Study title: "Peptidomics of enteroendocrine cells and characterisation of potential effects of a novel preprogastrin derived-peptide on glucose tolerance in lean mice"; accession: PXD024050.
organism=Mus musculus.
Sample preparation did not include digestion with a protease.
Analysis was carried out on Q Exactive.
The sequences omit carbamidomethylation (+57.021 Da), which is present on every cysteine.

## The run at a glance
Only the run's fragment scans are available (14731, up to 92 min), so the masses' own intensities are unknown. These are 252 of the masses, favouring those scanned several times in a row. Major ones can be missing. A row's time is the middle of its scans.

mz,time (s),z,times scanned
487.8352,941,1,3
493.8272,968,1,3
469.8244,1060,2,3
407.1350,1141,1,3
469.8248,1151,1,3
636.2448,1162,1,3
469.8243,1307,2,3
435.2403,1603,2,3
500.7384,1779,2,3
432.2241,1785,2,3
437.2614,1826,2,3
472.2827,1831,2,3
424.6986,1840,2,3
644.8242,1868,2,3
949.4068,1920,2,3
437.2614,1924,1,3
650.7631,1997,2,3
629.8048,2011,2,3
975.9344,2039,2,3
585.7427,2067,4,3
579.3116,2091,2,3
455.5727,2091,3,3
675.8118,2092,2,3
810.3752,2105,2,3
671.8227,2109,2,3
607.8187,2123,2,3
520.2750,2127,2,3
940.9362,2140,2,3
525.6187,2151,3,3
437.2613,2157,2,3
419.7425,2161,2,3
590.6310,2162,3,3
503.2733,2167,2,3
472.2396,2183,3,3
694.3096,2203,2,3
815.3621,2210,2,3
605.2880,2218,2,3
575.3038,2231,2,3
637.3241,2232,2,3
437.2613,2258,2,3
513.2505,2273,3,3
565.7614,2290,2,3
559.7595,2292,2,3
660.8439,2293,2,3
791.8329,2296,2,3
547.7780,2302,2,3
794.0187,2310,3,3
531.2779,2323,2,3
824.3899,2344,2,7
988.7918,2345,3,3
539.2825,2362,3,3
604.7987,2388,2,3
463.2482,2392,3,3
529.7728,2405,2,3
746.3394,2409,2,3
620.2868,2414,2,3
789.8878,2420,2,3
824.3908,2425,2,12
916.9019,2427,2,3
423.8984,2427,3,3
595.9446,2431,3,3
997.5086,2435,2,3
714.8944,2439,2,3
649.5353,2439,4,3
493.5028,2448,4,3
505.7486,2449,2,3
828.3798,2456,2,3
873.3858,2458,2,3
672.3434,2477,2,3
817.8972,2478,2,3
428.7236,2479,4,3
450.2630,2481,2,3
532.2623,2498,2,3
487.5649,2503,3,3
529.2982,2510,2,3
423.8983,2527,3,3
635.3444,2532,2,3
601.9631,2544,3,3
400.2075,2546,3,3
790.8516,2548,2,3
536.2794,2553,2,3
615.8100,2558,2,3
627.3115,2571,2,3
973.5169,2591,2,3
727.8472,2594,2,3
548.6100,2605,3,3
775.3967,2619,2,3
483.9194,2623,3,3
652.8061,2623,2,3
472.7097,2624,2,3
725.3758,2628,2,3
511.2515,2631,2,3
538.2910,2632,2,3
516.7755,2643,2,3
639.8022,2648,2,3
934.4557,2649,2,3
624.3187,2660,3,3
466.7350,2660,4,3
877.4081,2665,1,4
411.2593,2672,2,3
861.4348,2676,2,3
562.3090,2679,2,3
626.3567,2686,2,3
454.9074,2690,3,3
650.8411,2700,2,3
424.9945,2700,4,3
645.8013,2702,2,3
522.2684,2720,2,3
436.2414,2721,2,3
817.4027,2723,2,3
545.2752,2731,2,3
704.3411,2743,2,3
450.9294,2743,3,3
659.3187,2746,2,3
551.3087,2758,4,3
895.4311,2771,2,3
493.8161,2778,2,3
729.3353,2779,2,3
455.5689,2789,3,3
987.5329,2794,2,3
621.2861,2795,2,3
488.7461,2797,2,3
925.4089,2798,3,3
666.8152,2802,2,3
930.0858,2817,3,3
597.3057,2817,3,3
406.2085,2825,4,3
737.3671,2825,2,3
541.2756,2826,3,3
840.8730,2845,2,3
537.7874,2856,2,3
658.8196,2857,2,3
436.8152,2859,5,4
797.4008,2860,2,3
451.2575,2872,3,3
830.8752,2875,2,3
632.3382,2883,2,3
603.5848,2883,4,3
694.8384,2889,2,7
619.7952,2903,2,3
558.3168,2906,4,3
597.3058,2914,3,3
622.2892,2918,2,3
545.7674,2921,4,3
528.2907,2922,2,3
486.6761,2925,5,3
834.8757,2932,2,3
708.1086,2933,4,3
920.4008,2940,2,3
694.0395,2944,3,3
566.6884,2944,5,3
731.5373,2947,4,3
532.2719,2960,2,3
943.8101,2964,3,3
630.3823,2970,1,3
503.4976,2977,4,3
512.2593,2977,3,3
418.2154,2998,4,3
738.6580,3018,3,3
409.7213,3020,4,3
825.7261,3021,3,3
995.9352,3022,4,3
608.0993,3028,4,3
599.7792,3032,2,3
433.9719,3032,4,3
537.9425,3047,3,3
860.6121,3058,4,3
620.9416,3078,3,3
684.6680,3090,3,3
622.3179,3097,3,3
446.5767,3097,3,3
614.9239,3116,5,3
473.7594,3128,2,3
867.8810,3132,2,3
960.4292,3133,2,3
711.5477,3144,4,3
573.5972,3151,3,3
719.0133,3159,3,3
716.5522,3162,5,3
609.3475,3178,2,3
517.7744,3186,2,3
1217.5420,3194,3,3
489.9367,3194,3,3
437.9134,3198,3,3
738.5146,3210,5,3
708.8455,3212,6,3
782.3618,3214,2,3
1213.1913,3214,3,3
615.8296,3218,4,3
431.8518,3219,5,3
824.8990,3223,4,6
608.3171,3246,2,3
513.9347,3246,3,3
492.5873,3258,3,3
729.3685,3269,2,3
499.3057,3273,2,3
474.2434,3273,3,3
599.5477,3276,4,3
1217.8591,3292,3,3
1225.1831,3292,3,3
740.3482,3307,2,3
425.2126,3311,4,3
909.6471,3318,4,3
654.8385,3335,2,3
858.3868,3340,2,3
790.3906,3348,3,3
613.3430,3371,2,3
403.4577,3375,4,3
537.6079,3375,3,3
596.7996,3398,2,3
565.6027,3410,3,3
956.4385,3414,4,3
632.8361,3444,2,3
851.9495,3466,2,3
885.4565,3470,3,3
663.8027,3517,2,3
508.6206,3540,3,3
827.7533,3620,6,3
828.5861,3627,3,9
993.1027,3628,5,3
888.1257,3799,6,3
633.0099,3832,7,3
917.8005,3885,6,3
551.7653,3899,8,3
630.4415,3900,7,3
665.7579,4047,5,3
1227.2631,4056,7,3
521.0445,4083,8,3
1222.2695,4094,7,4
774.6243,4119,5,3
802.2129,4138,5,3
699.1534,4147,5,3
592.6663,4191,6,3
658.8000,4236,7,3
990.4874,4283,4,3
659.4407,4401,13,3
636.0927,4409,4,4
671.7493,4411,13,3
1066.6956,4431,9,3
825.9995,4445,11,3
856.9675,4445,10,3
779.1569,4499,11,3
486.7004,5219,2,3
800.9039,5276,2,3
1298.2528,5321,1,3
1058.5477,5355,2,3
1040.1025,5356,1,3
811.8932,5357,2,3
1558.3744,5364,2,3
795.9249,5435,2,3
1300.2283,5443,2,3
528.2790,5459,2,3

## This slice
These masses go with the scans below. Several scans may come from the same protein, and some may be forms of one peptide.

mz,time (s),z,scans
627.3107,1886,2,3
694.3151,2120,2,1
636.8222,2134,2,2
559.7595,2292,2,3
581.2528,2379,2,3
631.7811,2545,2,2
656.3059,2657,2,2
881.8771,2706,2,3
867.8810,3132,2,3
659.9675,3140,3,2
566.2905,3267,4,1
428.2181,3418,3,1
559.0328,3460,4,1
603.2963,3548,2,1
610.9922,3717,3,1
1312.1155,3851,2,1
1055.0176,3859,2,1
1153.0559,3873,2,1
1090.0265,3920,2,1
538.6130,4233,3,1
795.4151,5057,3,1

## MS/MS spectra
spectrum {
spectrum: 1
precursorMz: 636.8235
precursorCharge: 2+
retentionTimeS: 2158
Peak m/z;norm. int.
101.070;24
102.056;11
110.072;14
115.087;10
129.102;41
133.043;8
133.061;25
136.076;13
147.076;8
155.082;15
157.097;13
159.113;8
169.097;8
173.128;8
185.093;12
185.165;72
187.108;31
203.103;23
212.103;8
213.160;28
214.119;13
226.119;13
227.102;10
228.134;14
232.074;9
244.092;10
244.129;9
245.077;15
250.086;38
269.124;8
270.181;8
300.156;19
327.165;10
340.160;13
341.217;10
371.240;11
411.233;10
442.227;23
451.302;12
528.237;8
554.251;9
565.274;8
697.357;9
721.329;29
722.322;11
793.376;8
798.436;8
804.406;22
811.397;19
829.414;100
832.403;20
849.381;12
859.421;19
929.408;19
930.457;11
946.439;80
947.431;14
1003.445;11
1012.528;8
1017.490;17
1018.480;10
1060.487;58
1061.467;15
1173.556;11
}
Best candidate: VLGGPGAGKGTQCA
Confidence in the match: firm, 99%
From: UMP-CMP kinase (Cmpk1, Q9DBP5)
Annotation: 101.070: imm Q; 133.043: imm C(cam); 185.165: a2; 212.103: GGP internal; 213.160: b2; 226.119: PGA internal; 228.134: LGG internal; 232.074: y2-18; 250.086: y2; 269.124: GGPG internal; 270.181: b3; 411.233: PGAGK internal; 721.329: y7; 849.381: y9; 929.408: y10-17; 946.439: y10; 1060.487: y12

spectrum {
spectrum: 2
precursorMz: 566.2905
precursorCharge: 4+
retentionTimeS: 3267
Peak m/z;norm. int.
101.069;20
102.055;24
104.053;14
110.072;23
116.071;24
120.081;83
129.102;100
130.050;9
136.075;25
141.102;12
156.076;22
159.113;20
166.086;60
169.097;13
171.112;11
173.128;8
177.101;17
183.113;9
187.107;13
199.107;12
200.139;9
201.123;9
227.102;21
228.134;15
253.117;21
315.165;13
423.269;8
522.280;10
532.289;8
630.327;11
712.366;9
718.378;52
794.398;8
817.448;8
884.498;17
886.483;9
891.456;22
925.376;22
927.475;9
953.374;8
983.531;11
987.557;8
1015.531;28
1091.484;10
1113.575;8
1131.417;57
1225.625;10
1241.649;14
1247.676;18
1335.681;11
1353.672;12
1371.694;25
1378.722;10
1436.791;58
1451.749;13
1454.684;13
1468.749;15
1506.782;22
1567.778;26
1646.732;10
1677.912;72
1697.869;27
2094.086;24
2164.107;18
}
Best candidate: KMLQEKQELNEPPKQSTSF
Confidence in the match: good, 90%
From: PDZ and LIM domain protein 1 (Pdlim1, O70400)
Annotation: 102.055: imm E; 104.053: imm M; 120.081: imm F; 166.086: y1; 253.117: y2; 630.327: b5; 794.398: y7; 886.483: b7; 891.456: y8; 1015.531: b8; 1225.625: b10-17; 1353.672: b11-18; 1371.694: b11; 1468.749: b12

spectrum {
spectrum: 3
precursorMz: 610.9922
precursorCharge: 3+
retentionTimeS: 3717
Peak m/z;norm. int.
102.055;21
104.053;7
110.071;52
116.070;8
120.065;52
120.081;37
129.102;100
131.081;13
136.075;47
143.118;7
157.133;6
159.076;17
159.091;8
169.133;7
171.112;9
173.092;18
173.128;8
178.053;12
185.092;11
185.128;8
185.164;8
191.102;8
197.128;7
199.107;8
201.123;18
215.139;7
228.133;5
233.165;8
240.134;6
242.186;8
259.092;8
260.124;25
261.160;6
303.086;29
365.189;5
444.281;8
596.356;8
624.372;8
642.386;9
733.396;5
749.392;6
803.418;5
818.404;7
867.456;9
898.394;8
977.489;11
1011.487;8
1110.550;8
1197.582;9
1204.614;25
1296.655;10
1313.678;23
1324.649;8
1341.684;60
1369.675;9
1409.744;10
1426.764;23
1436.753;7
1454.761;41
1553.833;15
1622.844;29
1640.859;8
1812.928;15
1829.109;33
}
Best candidate: KLTTPTYGDLNHLVSAT
Confidence in the match: firm, 99%
From: Tubulin beta-4B chain (Tubb4b, P68372) (or a close relative)
Annotation: 102.055: y1-18; 110.071: imm H; 120.065: y1; 131.081: SA-28 internal; 136.075: imm Y; 159.076: SA internal; 171.112: TP-28 internal; 173.092: y2-18; 191.102: y2; 197.128: LT-18 internal; 199.107: TP internal; 215.139: LT internal; 228.133: LN internal; 242.186: b2; 260.124: y3-18; 444.281: b4; 624.372: b6-18; 642.386: b6; 977.489: b9; 1204.614: b11; 1313.678: a12; 1324.649: b12-17; 1341.684: b12; 1369.675: y13-18; 1426.764: a13; 1436.753: b13-18; 1454.761: b13; 1553.833: b14; 1622.844: b15-18; 1640.859: b15

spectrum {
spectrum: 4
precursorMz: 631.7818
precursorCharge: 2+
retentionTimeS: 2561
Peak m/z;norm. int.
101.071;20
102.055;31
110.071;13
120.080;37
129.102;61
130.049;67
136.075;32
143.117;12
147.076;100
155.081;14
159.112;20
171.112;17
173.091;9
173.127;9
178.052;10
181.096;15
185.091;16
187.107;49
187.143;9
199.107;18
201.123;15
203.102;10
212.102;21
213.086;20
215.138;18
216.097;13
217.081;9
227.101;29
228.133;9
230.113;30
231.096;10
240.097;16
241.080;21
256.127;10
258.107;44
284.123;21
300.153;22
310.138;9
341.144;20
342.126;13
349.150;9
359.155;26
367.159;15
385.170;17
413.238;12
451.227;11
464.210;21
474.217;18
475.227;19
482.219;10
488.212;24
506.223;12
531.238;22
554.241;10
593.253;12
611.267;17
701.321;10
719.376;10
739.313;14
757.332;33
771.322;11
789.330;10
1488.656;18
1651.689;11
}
Best candidate: QTEFPEGPTEQ
Confidence in the match: firm, 99%
From: Bifunctional epoxide hydrolase 2 (Ephx2, P34914)
Annotation: 101.071: a1; 102.055: imm E; 120.080: imm F; 130.049: y1-17; 147.076: y1; 155.081: GP internal; 171.112: PT-28 internal; 181.096: PT-18 internal; 199.107: PT internal; 203.102: TE-28 internal; 212.102: b2-18; 213.086: b2-17; 227.101: PE internal; 230.113: b2; 231.096: TE internal; 256.127: GPT internal; 258.107: y2-18; 284.123: PEG internal; 341.144: b3-18; 342.126: b3-17; 359.155: b3; 385.170: EGPT internal; 474.217: y4; 482.219: PEGPT internal; 488.212: b4-18; 506.223: b4; 531.238: y5; 611.267: PEGPTE internal; 757.332: y7; 771.322: b7-18; 789.330: b7

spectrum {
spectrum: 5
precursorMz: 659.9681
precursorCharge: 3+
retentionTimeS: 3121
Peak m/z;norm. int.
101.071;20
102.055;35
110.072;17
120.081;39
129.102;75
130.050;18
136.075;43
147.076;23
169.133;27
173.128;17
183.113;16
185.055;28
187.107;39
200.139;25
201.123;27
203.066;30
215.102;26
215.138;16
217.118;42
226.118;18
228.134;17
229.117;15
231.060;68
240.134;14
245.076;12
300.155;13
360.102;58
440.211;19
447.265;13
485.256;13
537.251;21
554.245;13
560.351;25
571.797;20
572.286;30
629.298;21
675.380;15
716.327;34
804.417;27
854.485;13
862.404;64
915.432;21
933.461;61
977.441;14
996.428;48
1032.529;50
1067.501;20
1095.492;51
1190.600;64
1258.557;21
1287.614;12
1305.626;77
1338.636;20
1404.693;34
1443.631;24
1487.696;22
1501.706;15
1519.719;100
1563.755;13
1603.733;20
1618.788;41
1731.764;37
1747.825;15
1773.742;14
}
Best candidate: DDEVDVDGTVEEDLGKSR
Confidence in the match: firm, 99%
From: Endoplasmin (Hsp90b1, P08113)
Annotation: 102.055: imm E; 203.066: a2; 231.060: b2; 360.102: b3; 447.265: y4; 560.351: y5; 675.380: y6; 804.417: y7; 933.461: y8; 1032.529: y9; 1190.600: y11; 1287.614: y12-18; 1305.626: y12; 1404.693: y13; 1501.706: y14-18; 1519.719: y14; 1618.788: y15; 1747.825: y16

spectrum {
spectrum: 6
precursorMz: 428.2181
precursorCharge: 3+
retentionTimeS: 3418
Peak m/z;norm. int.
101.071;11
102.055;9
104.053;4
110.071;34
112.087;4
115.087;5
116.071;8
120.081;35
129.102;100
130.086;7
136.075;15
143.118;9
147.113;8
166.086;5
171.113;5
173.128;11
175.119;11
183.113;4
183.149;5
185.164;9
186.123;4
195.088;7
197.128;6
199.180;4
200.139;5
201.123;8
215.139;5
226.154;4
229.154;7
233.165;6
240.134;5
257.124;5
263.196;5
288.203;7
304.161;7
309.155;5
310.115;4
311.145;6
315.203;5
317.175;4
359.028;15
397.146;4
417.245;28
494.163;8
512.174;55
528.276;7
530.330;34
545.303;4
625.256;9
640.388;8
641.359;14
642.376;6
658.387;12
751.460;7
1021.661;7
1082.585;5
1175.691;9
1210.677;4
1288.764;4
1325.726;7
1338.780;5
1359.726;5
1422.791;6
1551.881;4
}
Best candidate: HGDSDLQLERI
Confidence in the match: firm, 99%
From: Tubulin beta-4B chain (Tubb4b, P68372) (or a close relative)
Annotation: 101.071: imm Q; 102.055: imm E; 110.071: imm H; 112.087: imm R-17; 195.088: b2; 288.203: y2; 310.115: b3; 397.146: b4; 417.245: y3; 494.163: b5-18; 512.174: b5; 530.330: y4; 625.256: b6; 641.359: y5-17; 658.387: y5

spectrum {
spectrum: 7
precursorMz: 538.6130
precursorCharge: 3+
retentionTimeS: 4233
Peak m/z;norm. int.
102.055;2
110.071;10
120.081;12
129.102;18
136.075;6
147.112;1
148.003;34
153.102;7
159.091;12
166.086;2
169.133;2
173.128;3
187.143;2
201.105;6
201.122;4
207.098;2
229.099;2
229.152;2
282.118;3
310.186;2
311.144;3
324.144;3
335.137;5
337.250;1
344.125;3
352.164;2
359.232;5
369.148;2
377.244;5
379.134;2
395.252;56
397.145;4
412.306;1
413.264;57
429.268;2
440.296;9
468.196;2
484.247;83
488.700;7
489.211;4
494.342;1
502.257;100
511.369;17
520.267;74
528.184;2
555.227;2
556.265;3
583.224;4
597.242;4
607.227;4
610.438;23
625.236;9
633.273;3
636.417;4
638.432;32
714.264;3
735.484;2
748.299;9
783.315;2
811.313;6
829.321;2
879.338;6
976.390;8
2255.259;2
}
Best candidate: GRLLVVPMDGSHWF
Confidence in the match: firm, 99%
From: UDP-glucuronosyltransferase 1A7 (Ugt1a7, Q6ZQM8) (or a close relative)
Annotation: 110.071: imm H; 120.081: imm F; 159.091: imm W; 166.086: y1; 310.186: b3-17; 352.164: y2; 440.296: b4; 488.700: y8^2; 610.438: a6; 633.273: y5; 638.432: b6; 735.484: b7; 748.299: y6; 879.338: y7; 976.390: y8

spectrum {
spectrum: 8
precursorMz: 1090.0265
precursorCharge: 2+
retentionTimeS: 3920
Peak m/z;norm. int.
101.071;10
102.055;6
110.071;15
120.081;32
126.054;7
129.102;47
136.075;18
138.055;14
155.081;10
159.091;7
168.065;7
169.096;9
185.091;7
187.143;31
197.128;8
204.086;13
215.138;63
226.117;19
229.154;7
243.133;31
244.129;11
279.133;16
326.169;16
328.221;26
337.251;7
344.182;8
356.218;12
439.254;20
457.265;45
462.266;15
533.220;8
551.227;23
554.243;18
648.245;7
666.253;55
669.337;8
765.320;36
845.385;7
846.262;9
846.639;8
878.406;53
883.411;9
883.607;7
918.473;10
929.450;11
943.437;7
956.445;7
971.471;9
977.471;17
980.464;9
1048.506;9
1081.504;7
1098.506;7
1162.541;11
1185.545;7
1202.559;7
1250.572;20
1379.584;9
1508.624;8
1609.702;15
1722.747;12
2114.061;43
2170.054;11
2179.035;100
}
Best candidate: TLLEITEESDAVLVDKSDSD
Confidence in the match: firm, 99%
From: Caveolae-associated protein 1 (Cavin1, O54724)
Annotation: 102.055: imm E; 187.143: a2; 197.128: b2-18; 215.138: b2; 243.133: LE internal; 244.129: DK internal; 326.169: EIT-18 internal; 328.221: b3; 344.182: EIT internal; 356.218: LLE internal; 439.254: b4-18; 457.265: b4; 533.220: y5-18; 551.227: y5; 648.245: y6-18; 666.253: y6; 765.320: y7; 878.406: y8; 971.471: b18-17^2; 977.471: y9; 1048.506: y10; 1081.504: p-17^2; 1202.559: b11; 1250.572: y12; 1609.702: y15; 2179.035: p

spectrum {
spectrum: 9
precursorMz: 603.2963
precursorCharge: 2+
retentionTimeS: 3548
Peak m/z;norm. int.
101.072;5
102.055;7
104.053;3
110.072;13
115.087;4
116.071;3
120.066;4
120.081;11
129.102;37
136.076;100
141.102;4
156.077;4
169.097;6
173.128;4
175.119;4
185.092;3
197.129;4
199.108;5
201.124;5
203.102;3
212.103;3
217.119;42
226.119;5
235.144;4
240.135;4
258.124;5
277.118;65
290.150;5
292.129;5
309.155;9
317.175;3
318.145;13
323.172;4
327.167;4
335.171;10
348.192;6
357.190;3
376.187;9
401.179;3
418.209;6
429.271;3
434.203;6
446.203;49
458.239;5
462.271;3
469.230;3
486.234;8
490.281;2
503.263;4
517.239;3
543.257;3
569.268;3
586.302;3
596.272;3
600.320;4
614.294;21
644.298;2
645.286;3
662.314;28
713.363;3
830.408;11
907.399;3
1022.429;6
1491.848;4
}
Best candidate: [+42.0106]-AYVPAPGYQPT
Confidence in the match: firm, 99%
From: Galectin-4 (Lgals4, Q8K419) (or a close relative)
Annotation: 101.072: imm Q; 102.055: y1-18; 120.066: y1; 136.076: imm Y; 141.102: PA-28 internal; 169.097: PA internal; 197.129: VP internal; 199.108: y2-18; 217.119: y2; 226.119: QP internal; 277.118: b2; 292.129: YQ internal; 318.145: PGY internal; 323.172: PAPG internal; 327.167: y3-18; 348.192: a3; 376.187: b3; 446.203: PGYQ internal; 486.234: PAPGY internal; 543.257: PGYQP internal; 614.294: PAPGYQ internal; 644.298: y6-18; 645.286: y6-17; 662.314: y6; 830.408: y8

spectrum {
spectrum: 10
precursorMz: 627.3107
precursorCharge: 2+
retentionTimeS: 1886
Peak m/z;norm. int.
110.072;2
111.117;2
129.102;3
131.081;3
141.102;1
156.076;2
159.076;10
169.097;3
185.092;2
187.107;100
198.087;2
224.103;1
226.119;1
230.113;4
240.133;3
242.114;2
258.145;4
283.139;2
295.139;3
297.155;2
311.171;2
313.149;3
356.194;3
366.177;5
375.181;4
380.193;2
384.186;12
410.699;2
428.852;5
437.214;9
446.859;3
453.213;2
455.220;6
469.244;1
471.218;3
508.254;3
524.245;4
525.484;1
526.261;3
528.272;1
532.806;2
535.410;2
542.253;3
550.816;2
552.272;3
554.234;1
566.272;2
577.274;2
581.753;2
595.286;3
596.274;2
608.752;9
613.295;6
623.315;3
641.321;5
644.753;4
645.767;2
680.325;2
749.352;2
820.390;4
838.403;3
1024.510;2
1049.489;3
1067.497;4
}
Best candidate: SAAPGSAAPAAGSAPA
Confidence in the match: firm, 98%
From: Large ribosomal subunit protein P2 (Rplp2, P99027)
Annotation: 131.081: a2; 159.076: b2; 169.097: y2-18; 187.107: y2; 224.103: PGS-18 internal; 226.119: APG internal; 230.113: b3; 240.133: y3-18; 242.114: PGS internal; 258.145: y3; 297.155: AAPG internal; 311.171: AAPA internal; 313.149: APGS internal; 356.194: a5; 366.177: b5-18; 384.186: b5; 453.213: b6-18; 455.220: y6-18; 471.218: b6; 524.245: b7-18; 526.261: y7-18; 542.253: b7; 595.286: b8-18; 613.295: b8; 623.315: y8-18; 641.321: y8; 1024.510: y13; 1049.489: b14-18; 1067.497: b14

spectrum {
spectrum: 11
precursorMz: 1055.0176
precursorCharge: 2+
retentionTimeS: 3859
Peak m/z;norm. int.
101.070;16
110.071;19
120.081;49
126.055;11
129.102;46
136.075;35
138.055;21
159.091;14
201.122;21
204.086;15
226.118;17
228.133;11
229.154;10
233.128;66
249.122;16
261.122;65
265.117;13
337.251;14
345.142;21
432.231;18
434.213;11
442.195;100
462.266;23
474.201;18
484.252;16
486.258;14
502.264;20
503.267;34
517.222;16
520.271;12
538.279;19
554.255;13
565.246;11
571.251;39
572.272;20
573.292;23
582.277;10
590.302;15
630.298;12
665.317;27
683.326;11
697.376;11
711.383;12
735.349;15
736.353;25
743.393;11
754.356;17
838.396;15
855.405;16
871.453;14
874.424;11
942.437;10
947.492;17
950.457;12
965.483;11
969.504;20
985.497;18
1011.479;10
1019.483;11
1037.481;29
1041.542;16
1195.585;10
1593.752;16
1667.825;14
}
Best candidate: KADSDILQNPLAENGTPYY
Confidence in the match: good, 90%
From: VIP peptides (Vip, P32648)
Annotation: 101.070: imm Q; 136.075: imm Y; 345.142: y2; 442.195: y3; 484.252: b9-18^2; 517.222: b5; 630.298: b6; 743.393: b7; 871.453: b8; 874.424: b17-17^2; 985.497: b9; 1667.825: b16

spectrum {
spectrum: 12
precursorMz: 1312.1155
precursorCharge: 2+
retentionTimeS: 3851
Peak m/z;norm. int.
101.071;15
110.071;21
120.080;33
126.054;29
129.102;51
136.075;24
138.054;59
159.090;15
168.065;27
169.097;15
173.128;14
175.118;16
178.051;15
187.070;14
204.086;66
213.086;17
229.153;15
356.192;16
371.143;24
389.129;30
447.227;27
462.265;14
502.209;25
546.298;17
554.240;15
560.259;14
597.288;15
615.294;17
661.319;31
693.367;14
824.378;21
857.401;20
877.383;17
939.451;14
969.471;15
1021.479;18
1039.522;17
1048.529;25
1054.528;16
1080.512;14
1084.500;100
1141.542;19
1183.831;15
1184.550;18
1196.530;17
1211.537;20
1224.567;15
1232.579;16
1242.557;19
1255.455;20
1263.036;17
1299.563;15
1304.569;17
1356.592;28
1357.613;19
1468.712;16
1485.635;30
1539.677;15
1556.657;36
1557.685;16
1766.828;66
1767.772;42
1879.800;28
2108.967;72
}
Best candidate: ADSDILQNPLAENGTPYYDVSRNA
Confidence in the match: firm, 99%
From: VIP peptides (Vip, P32648)
Annotation: 101.071: imm Q; 136.075: imm Y; 187.070: b2; 356.192: LQN internal; 389.129: b4; 447.227: y4; 502.209: b5; 546.298: y5; 597.288: b6-18; 615.294: b6; 661.319: y6; 824.378: y7; 857.401: b8; 1084.500: y9; 1224.567: y11-18; 1242.557: y11; 1356.592: y12; 1485.635: y13; 1539.677: y14-17; 1556.657: y14; 1766.828: y16

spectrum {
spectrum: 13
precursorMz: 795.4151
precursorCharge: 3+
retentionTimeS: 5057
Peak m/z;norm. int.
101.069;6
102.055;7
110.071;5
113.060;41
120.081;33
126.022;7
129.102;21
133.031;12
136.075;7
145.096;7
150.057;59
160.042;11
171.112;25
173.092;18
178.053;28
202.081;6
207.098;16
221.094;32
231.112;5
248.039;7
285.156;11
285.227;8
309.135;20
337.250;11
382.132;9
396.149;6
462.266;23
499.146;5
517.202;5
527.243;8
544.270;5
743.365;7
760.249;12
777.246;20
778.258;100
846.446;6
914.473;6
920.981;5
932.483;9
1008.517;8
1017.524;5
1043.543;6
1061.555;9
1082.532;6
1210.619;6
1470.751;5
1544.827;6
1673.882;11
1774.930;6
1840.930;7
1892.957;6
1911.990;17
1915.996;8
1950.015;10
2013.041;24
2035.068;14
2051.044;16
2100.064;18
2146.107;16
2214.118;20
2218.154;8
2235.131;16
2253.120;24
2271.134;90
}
Best candidate: IGNSTAIQELFKRISEQFTAM
Confidence in the match: firm, 99%
From: Tubulin beta-4B chain (Tubb4b, P68372) (or a close relative)
Annotation: 102.055: imm E; 120.081: imm F; 145.096: TA-28 internal; 150.057: y1; 171.112: b2; 173.092: TA internal; 202.081: NS internal; 221.094: y2; 285.156: b3; 527.243: b6-17; 544.270: b6; 920.981: y15^2; 1082.532: y9; 1210.619: y10; 1911.990: y16; 2013.041: y17; 2100.064: y18; 2146.107: b19-18; 2214.118: y19; 2218.154: b20-17; 2253.120: y20-18; 2271.134: y20

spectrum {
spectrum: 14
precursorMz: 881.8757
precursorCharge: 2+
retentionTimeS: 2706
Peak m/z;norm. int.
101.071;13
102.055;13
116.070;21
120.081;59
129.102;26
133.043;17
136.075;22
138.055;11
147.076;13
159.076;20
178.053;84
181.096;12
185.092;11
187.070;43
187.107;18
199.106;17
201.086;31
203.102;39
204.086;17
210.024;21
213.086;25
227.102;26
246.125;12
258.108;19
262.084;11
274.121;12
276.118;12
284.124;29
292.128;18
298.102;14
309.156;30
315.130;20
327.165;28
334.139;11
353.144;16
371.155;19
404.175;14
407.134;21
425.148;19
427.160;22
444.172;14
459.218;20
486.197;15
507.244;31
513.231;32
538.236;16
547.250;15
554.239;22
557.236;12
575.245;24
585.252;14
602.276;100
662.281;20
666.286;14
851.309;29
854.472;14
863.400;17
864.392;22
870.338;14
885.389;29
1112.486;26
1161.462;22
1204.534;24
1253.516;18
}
Best candidate: SGFPDASSEGPEPTQGEA
Confidence in the match: good, 90%
From: Caveolae-associated protein 1 (Cavin1, O54724)
Annotation: 101.071: imm Q; 102.055: imm E; 120.081: imm F; 201.086: y2-18; 258.108: y3-18; 274.121: b3-18; 276.118: y3; 284.124: PDA internal; 292.128: b3; 309.156: PTQ-18 internal; 315.130: QGE internal; 327.165: PTQ internal; 371.155: PDAS internal; 404.175: y4; 486.197: b5-18; 513.231: PTQGE internal; 547.250: a6; 557.236: b6-18; 575.245: b6; 585.252: y6-17; 602.276: y6; 662.281: b7; 885.389: y9; 1161.462: b12

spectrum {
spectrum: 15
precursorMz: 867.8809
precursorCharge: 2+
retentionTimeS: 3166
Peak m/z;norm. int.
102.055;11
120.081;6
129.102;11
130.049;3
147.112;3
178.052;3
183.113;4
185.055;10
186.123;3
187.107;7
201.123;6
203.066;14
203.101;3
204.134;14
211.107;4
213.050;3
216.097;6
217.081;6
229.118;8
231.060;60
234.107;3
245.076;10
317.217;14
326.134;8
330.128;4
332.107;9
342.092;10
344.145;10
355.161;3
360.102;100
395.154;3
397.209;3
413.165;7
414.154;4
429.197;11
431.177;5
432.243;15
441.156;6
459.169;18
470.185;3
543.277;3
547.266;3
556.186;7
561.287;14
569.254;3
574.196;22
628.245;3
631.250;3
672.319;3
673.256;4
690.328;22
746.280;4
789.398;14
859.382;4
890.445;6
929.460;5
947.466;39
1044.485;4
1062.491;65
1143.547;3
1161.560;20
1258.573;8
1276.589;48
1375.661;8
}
Relative to scan 5, the neutral mass is about 243.14 Da lighter. Shared peaks include scan 5's b2 and b3. Moved by the same mass: scan 5's y4 to 204.134 (y2 here), y5 to 317.217 (y3 here), y6 to 432.243 (y4 here), y7 to 561.287 (y5 here), y8 to 690.328 (y6 here).
Best candidate: DDEVDVDGTVEEDLGK
Confidence in the match: firm, 99%
From: Endoplasmin (Hsp90b1, P08113)
Annotation: 102.055: imm E; 129.102: y1-18; 147.112: y1; 183.113: TV-18 internal; 186.123: y2-18; 187.107: y2-17; 201.123: TV internal; 203.066: a2; 204.134: y2; 211.107: EV-18 internal; 213.050: b2-18; 217.081: DE-28 internal; 229.118: EV internal; 231.060: b2; 245.076: DE internal; 317.217: y3; 326.134: DEV-18 internal; 330.128: DVD internal; 332.107: a3; 342.092: b3-18; 344.145: DEV internal; 360.102: b3; 429.197: VDVD internal; 431.177: a4; 432.243: y4; 441.156: b4-18; 459.169: b4; 543.277: y5-18; 556.186: b5-18; 561.287: y5; 574.196: b5; 672.319: y6-18; 690.328: y6; 789.398: y7; 890.445: y8; 929.460: y9-18; 947.466: y9; 1044.485: y10-18; 1062.491: y10; 1143.547: y11-18; 1161.560: y11; 1258.573: y12-18; 1276.589: y12; 1375.661: y13

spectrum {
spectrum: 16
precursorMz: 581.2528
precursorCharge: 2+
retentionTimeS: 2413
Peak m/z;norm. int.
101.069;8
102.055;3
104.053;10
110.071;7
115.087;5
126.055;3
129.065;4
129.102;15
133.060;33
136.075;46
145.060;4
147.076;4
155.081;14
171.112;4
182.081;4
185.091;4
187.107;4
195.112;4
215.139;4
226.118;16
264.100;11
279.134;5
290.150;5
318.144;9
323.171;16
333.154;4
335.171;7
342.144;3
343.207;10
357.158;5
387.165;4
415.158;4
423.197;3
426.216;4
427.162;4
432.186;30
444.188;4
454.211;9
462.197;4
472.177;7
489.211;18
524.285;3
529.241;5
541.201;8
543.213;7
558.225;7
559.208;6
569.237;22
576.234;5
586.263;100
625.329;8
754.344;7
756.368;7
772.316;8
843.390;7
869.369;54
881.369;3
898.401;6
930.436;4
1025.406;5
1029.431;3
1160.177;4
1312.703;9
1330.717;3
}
Best candidate: GSPGYNPPQMN
Confidence in the match: firm, 99%
From: Galectin-4 (Lgals4, Q8K419)
Annotation: 104.053: imm M; 133.060: y1; 136.075: imm Y; 145.060: b2; 155.081: PG internal; 185.091: SP internal; 195.112: PP internal; 226.118: PQ internal; 264.100: y2; 318.144: PGY internal; 323.171: PPQ internal; 357.158: PQM internal; 432.186: PGYN internal; 444.188: b5-18; 454.211: PPQM internal; 462.197: b5; 489.211: y4; 529.241: PGYNP internal; 558.225: b6-18; 559.208: b6-17; 569.237: y5-17; 576.234: b6; 586.263: y5; 881.369: b9-17; 898.401: b9

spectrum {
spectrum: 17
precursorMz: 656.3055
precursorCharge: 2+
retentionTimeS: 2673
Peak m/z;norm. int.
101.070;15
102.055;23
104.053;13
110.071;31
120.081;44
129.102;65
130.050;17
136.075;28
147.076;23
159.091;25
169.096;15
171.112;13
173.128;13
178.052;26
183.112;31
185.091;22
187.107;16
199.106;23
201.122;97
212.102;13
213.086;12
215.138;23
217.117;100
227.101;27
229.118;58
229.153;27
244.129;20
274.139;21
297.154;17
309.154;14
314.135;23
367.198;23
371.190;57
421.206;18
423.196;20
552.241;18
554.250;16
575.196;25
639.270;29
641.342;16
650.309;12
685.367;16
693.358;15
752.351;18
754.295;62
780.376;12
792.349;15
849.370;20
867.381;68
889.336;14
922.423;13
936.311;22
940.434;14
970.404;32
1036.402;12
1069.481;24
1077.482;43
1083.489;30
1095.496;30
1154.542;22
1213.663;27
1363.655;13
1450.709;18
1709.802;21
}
Best candidate: EVISDEHGIDPT
Confidence in the match: good, 90%
From: Tubulin beta-4B chain (Tubb4b, P68372) (or a close relative)
Annotation: 102.055: a1; 110.071: imm H; 199.106: y2-18; 201.122: a2; 217.117: y2; 229.118: b2; 314.135: y3-18; 423.196: HGID internal; 792.349: b7-18; 849.370: b8-18; 867.381: b8; 970.404: y9; 1077.482: b10-18; 1083.489: y10; 1095.496: b10

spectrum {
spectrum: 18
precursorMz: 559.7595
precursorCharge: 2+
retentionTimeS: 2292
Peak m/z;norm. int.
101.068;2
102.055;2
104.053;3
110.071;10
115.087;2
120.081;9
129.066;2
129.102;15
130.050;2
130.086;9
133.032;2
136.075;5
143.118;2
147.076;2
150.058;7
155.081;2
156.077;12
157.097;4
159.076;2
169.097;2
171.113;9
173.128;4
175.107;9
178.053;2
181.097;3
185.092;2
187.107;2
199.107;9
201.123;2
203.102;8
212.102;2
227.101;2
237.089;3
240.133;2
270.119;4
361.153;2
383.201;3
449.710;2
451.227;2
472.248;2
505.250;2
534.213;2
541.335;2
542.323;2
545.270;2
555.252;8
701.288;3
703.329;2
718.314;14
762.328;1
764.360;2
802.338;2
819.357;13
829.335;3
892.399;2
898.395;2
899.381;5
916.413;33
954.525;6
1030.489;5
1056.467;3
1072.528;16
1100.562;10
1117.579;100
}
Best candidate: TTPTYGDLNH
Confidence in the match: firm, 99%
From: Tubulin beta-4B chain (Tubb4b, P68372) (or a close relative)
Annotation: 110.071: imm H; 136.075: imm Y; 156.077: y1; 175.107: a2; 185.092: b2-18; 203.102: b2; 270.119: y2; 383.201: y3; 449.710: y8-18^2; 555.252: y5; 701.288: y6-17; 718.314: y6; 802.338: y7-17; 819.357: y7; 898.395: y8-18; 899.381: y8-17; 916.413: y8

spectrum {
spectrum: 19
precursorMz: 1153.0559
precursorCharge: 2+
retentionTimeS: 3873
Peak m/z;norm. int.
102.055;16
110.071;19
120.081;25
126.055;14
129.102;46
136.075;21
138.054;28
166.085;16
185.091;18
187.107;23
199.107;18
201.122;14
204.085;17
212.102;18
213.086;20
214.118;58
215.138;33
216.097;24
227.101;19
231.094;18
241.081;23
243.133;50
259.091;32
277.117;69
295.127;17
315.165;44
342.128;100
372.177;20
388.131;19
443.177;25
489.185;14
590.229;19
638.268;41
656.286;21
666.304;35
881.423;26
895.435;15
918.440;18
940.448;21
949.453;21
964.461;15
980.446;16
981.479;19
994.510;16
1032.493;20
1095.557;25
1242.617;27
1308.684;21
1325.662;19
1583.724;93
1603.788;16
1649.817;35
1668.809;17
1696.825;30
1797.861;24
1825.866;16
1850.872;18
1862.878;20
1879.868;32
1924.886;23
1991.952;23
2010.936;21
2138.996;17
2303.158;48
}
Best candidate: VNTPEDPNLSKITTEEEIEF
Confidence in the match: good, 90%
From: Bifunctional epoxide hydrolase 2 (Ephx2, P34914)
Annotation: 102.055: imm E; 120.081: imm F; 166.085: y1; 214.118: b2; 277.117: y2-18; 295.127: y2; 315.165: b3; 342.128: PED internal; 372.177: EEI internal; 388.131: EEE internal; 443.177: TPED internal; 638.268: b6-18; 656.286: b6; 666.304: y5; 940.448: b17-18^2; 949.453: b17^2; 1308.684: b12; 1649.817: y14; 1879.868: b17-18

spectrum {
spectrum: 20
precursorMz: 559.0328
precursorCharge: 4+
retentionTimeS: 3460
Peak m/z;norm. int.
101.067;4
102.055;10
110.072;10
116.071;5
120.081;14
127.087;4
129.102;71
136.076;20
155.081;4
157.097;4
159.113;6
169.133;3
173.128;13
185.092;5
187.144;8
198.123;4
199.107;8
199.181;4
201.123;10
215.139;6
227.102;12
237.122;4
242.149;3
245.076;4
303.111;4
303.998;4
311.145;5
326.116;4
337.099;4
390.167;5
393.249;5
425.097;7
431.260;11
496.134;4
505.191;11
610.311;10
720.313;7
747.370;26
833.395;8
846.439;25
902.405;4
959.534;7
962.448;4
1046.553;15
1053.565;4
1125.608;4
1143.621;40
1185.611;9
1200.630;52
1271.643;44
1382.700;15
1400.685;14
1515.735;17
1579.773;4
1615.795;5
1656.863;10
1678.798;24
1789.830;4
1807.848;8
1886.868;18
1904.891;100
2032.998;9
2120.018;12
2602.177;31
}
Best candidate: ISKPEYDEAGPSIVHRKCF
Confidence in the match: firm, 99%
From: Actin, gamma-enteric smooth muscle (Actg2, P63268)
Annotation: 102.055: imm E; 110.072: imm H; 120.081: imm F; 127.087: GP-28 internal; 136.076: imm Y; 155.081: GP internal; 157.097: PS-28 internal; 173.128: a2; 185.092: PS internal; 199.107: PE-28 internal; 201.123: b2; 227.102: PE internal; 245.076: DE internal; 326.116: y2; 390.167: PEY internal; 505.191: PEYD internal; 610.311: y4; 747.370: y5; 833.395: b7; 846.439: y6; 962.448: b8; 1046.553: y8; 1200.630: y10; 1382.700: y12-18; 1515.735: y13; 1678.798: y14; 1789.830: y15-18; 1807.848: y15; 1886.868: y16-18; 1904.891: y16; 2032.998: y17; 2120.018: y18

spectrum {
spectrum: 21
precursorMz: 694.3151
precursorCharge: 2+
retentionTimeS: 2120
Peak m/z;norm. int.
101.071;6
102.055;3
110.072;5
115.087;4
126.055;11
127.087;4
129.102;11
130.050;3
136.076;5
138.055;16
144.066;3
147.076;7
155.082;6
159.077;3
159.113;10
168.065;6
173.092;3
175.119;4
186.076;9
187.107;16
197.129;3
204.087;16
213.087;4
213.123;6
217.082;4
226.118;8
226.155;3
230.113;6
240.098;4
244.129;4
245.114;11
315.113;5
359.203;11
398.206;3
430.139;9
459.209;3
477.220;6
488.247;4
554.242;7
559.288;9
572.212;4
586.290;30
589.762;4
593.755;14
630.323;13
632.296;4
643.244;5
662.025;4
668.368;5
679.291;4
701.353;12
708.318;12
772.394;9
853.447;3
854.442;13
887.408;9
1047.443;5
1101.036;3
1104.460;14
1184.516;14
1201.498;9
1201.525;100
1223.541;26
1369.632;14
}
Best candidate: SVPGCDAAAAEPSR
Confidence in the match: firm, 99%
From: RNA cytosine C(5)-methyltransferase NSUN2 (Nsun2, Q1HFZ0)
Annotation: 102.055: imm E; 159.113: a2; 175.119: y1; 187.107: b2; 315.113: PGC internal; 359.203: y3; 430.139: PGCD internal; 488.247: y4; 559.288: y5; 572.212: PGCDAA internal; 630.323: y6; 701.353: y7; 772.394: y8; 887.408: y9; 1047.443: y10; 1104.460: y11; 1184.516: y12-17; 1201.525: y12

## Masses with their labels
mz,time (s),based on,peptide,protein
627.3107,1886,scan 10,SAAPGSAAPAAGSAPA,Rplp2
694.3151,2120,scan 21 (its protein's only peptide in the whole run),SVPGCDAAAAEPSR,Nsun2 (rests on one peptide)
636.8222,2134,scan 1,VLGGPGAGKGTQCA,Cmpk1
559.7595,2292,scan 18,TTPTYGDLNH,Tubb4b (or a close relative)
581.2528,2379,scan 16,GSPGYNPPQMN,Lgals4
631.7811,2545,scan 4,QTEFPEGPTEQ,Ephx2
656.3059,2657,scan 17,EVISDEHGIDPT,Tubb4b (or a close relative)
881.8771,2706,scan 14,SGFPDASSEGPEPTQGEA,Cavin1
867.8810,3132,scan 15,DDEVDVDGTVEEDLGK,Hsp90b1
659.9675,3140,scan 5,DDEVDVDGTVEEDLGKSR,Hsp90b1
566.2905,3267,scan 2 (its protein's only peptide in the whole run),KMLQEKQELNEPPKQSTSF,Pdlim1 (rests on one peptide)
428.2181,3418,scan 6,HGDSDLQLERI,Tubb4b (or a close relative)
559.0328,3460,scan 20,ISKPEYDEAGPSIVHRKCF,Actg2
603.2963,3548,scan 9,[+42.0106]-AYVPAPGYQPT,Lgals4 (or a close relative)
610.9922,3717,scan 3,KLTTPTYGDLNHLVSAT,Tubb4b (or a close relative)
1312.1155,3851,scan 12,ADSDILQNPLAENGTPYYDVSRNA,Vip
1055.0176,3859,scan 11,KADSDILQNPLAENGTPYY,Vip
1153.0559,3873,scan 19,VNTPEDPNLSKITTEEEIEF,Ephx2
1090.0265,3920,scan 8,TLLEITEESDAVLVDKSDSD,Cavin1
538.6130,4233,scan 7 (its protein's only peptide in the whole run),GRLLVVPMDGSHWF,Ugt1a7 (or a close relative) (rests on one peptide)
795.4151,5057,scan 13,IGNSTAIQELFKRISEQFTAM,Tubb4b (or a close relative)

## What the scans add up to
- Scans 3, 6, 13, 17 and 18: 5 peptides of Tubulin beta-4B chain (Tubb4b, P68372). These scans cover residues 22-33, 37-47, 216-232 and 368-388 of its 445 residues. Each could also come from a close relative.
- Scans 4 and 19: 2 peptides of Bifunctional epoxide hydrolase 2 (Ephx2, P34914). These scans cover residues 42-52 and 429-448 of its 554 residues.
- Scans 5 and 15: 2 peptides of Endoplasmin (Hsp90b1, P08113). These scans cover residues 22-39 of its 802 residues.
- Scans 8 and 14: 2 peptides of Caveolae-associated protein 1 (Cavin1, O54724). These scans cover residues 14-31 and 373-392 of its 392 residues.
- Scans 9 and 16: 2 peptides of Galectin-4 (Lgals4, Q8K419). These scans cover residues 2-12 and 171-181 of its 326 residues. 1 of the peptides could also come from a close relative.
- Scans 11 and 12: 2 peptides of VIP peptides (Vip, P32648). These scans cover residues 55-79 of its 170 residues.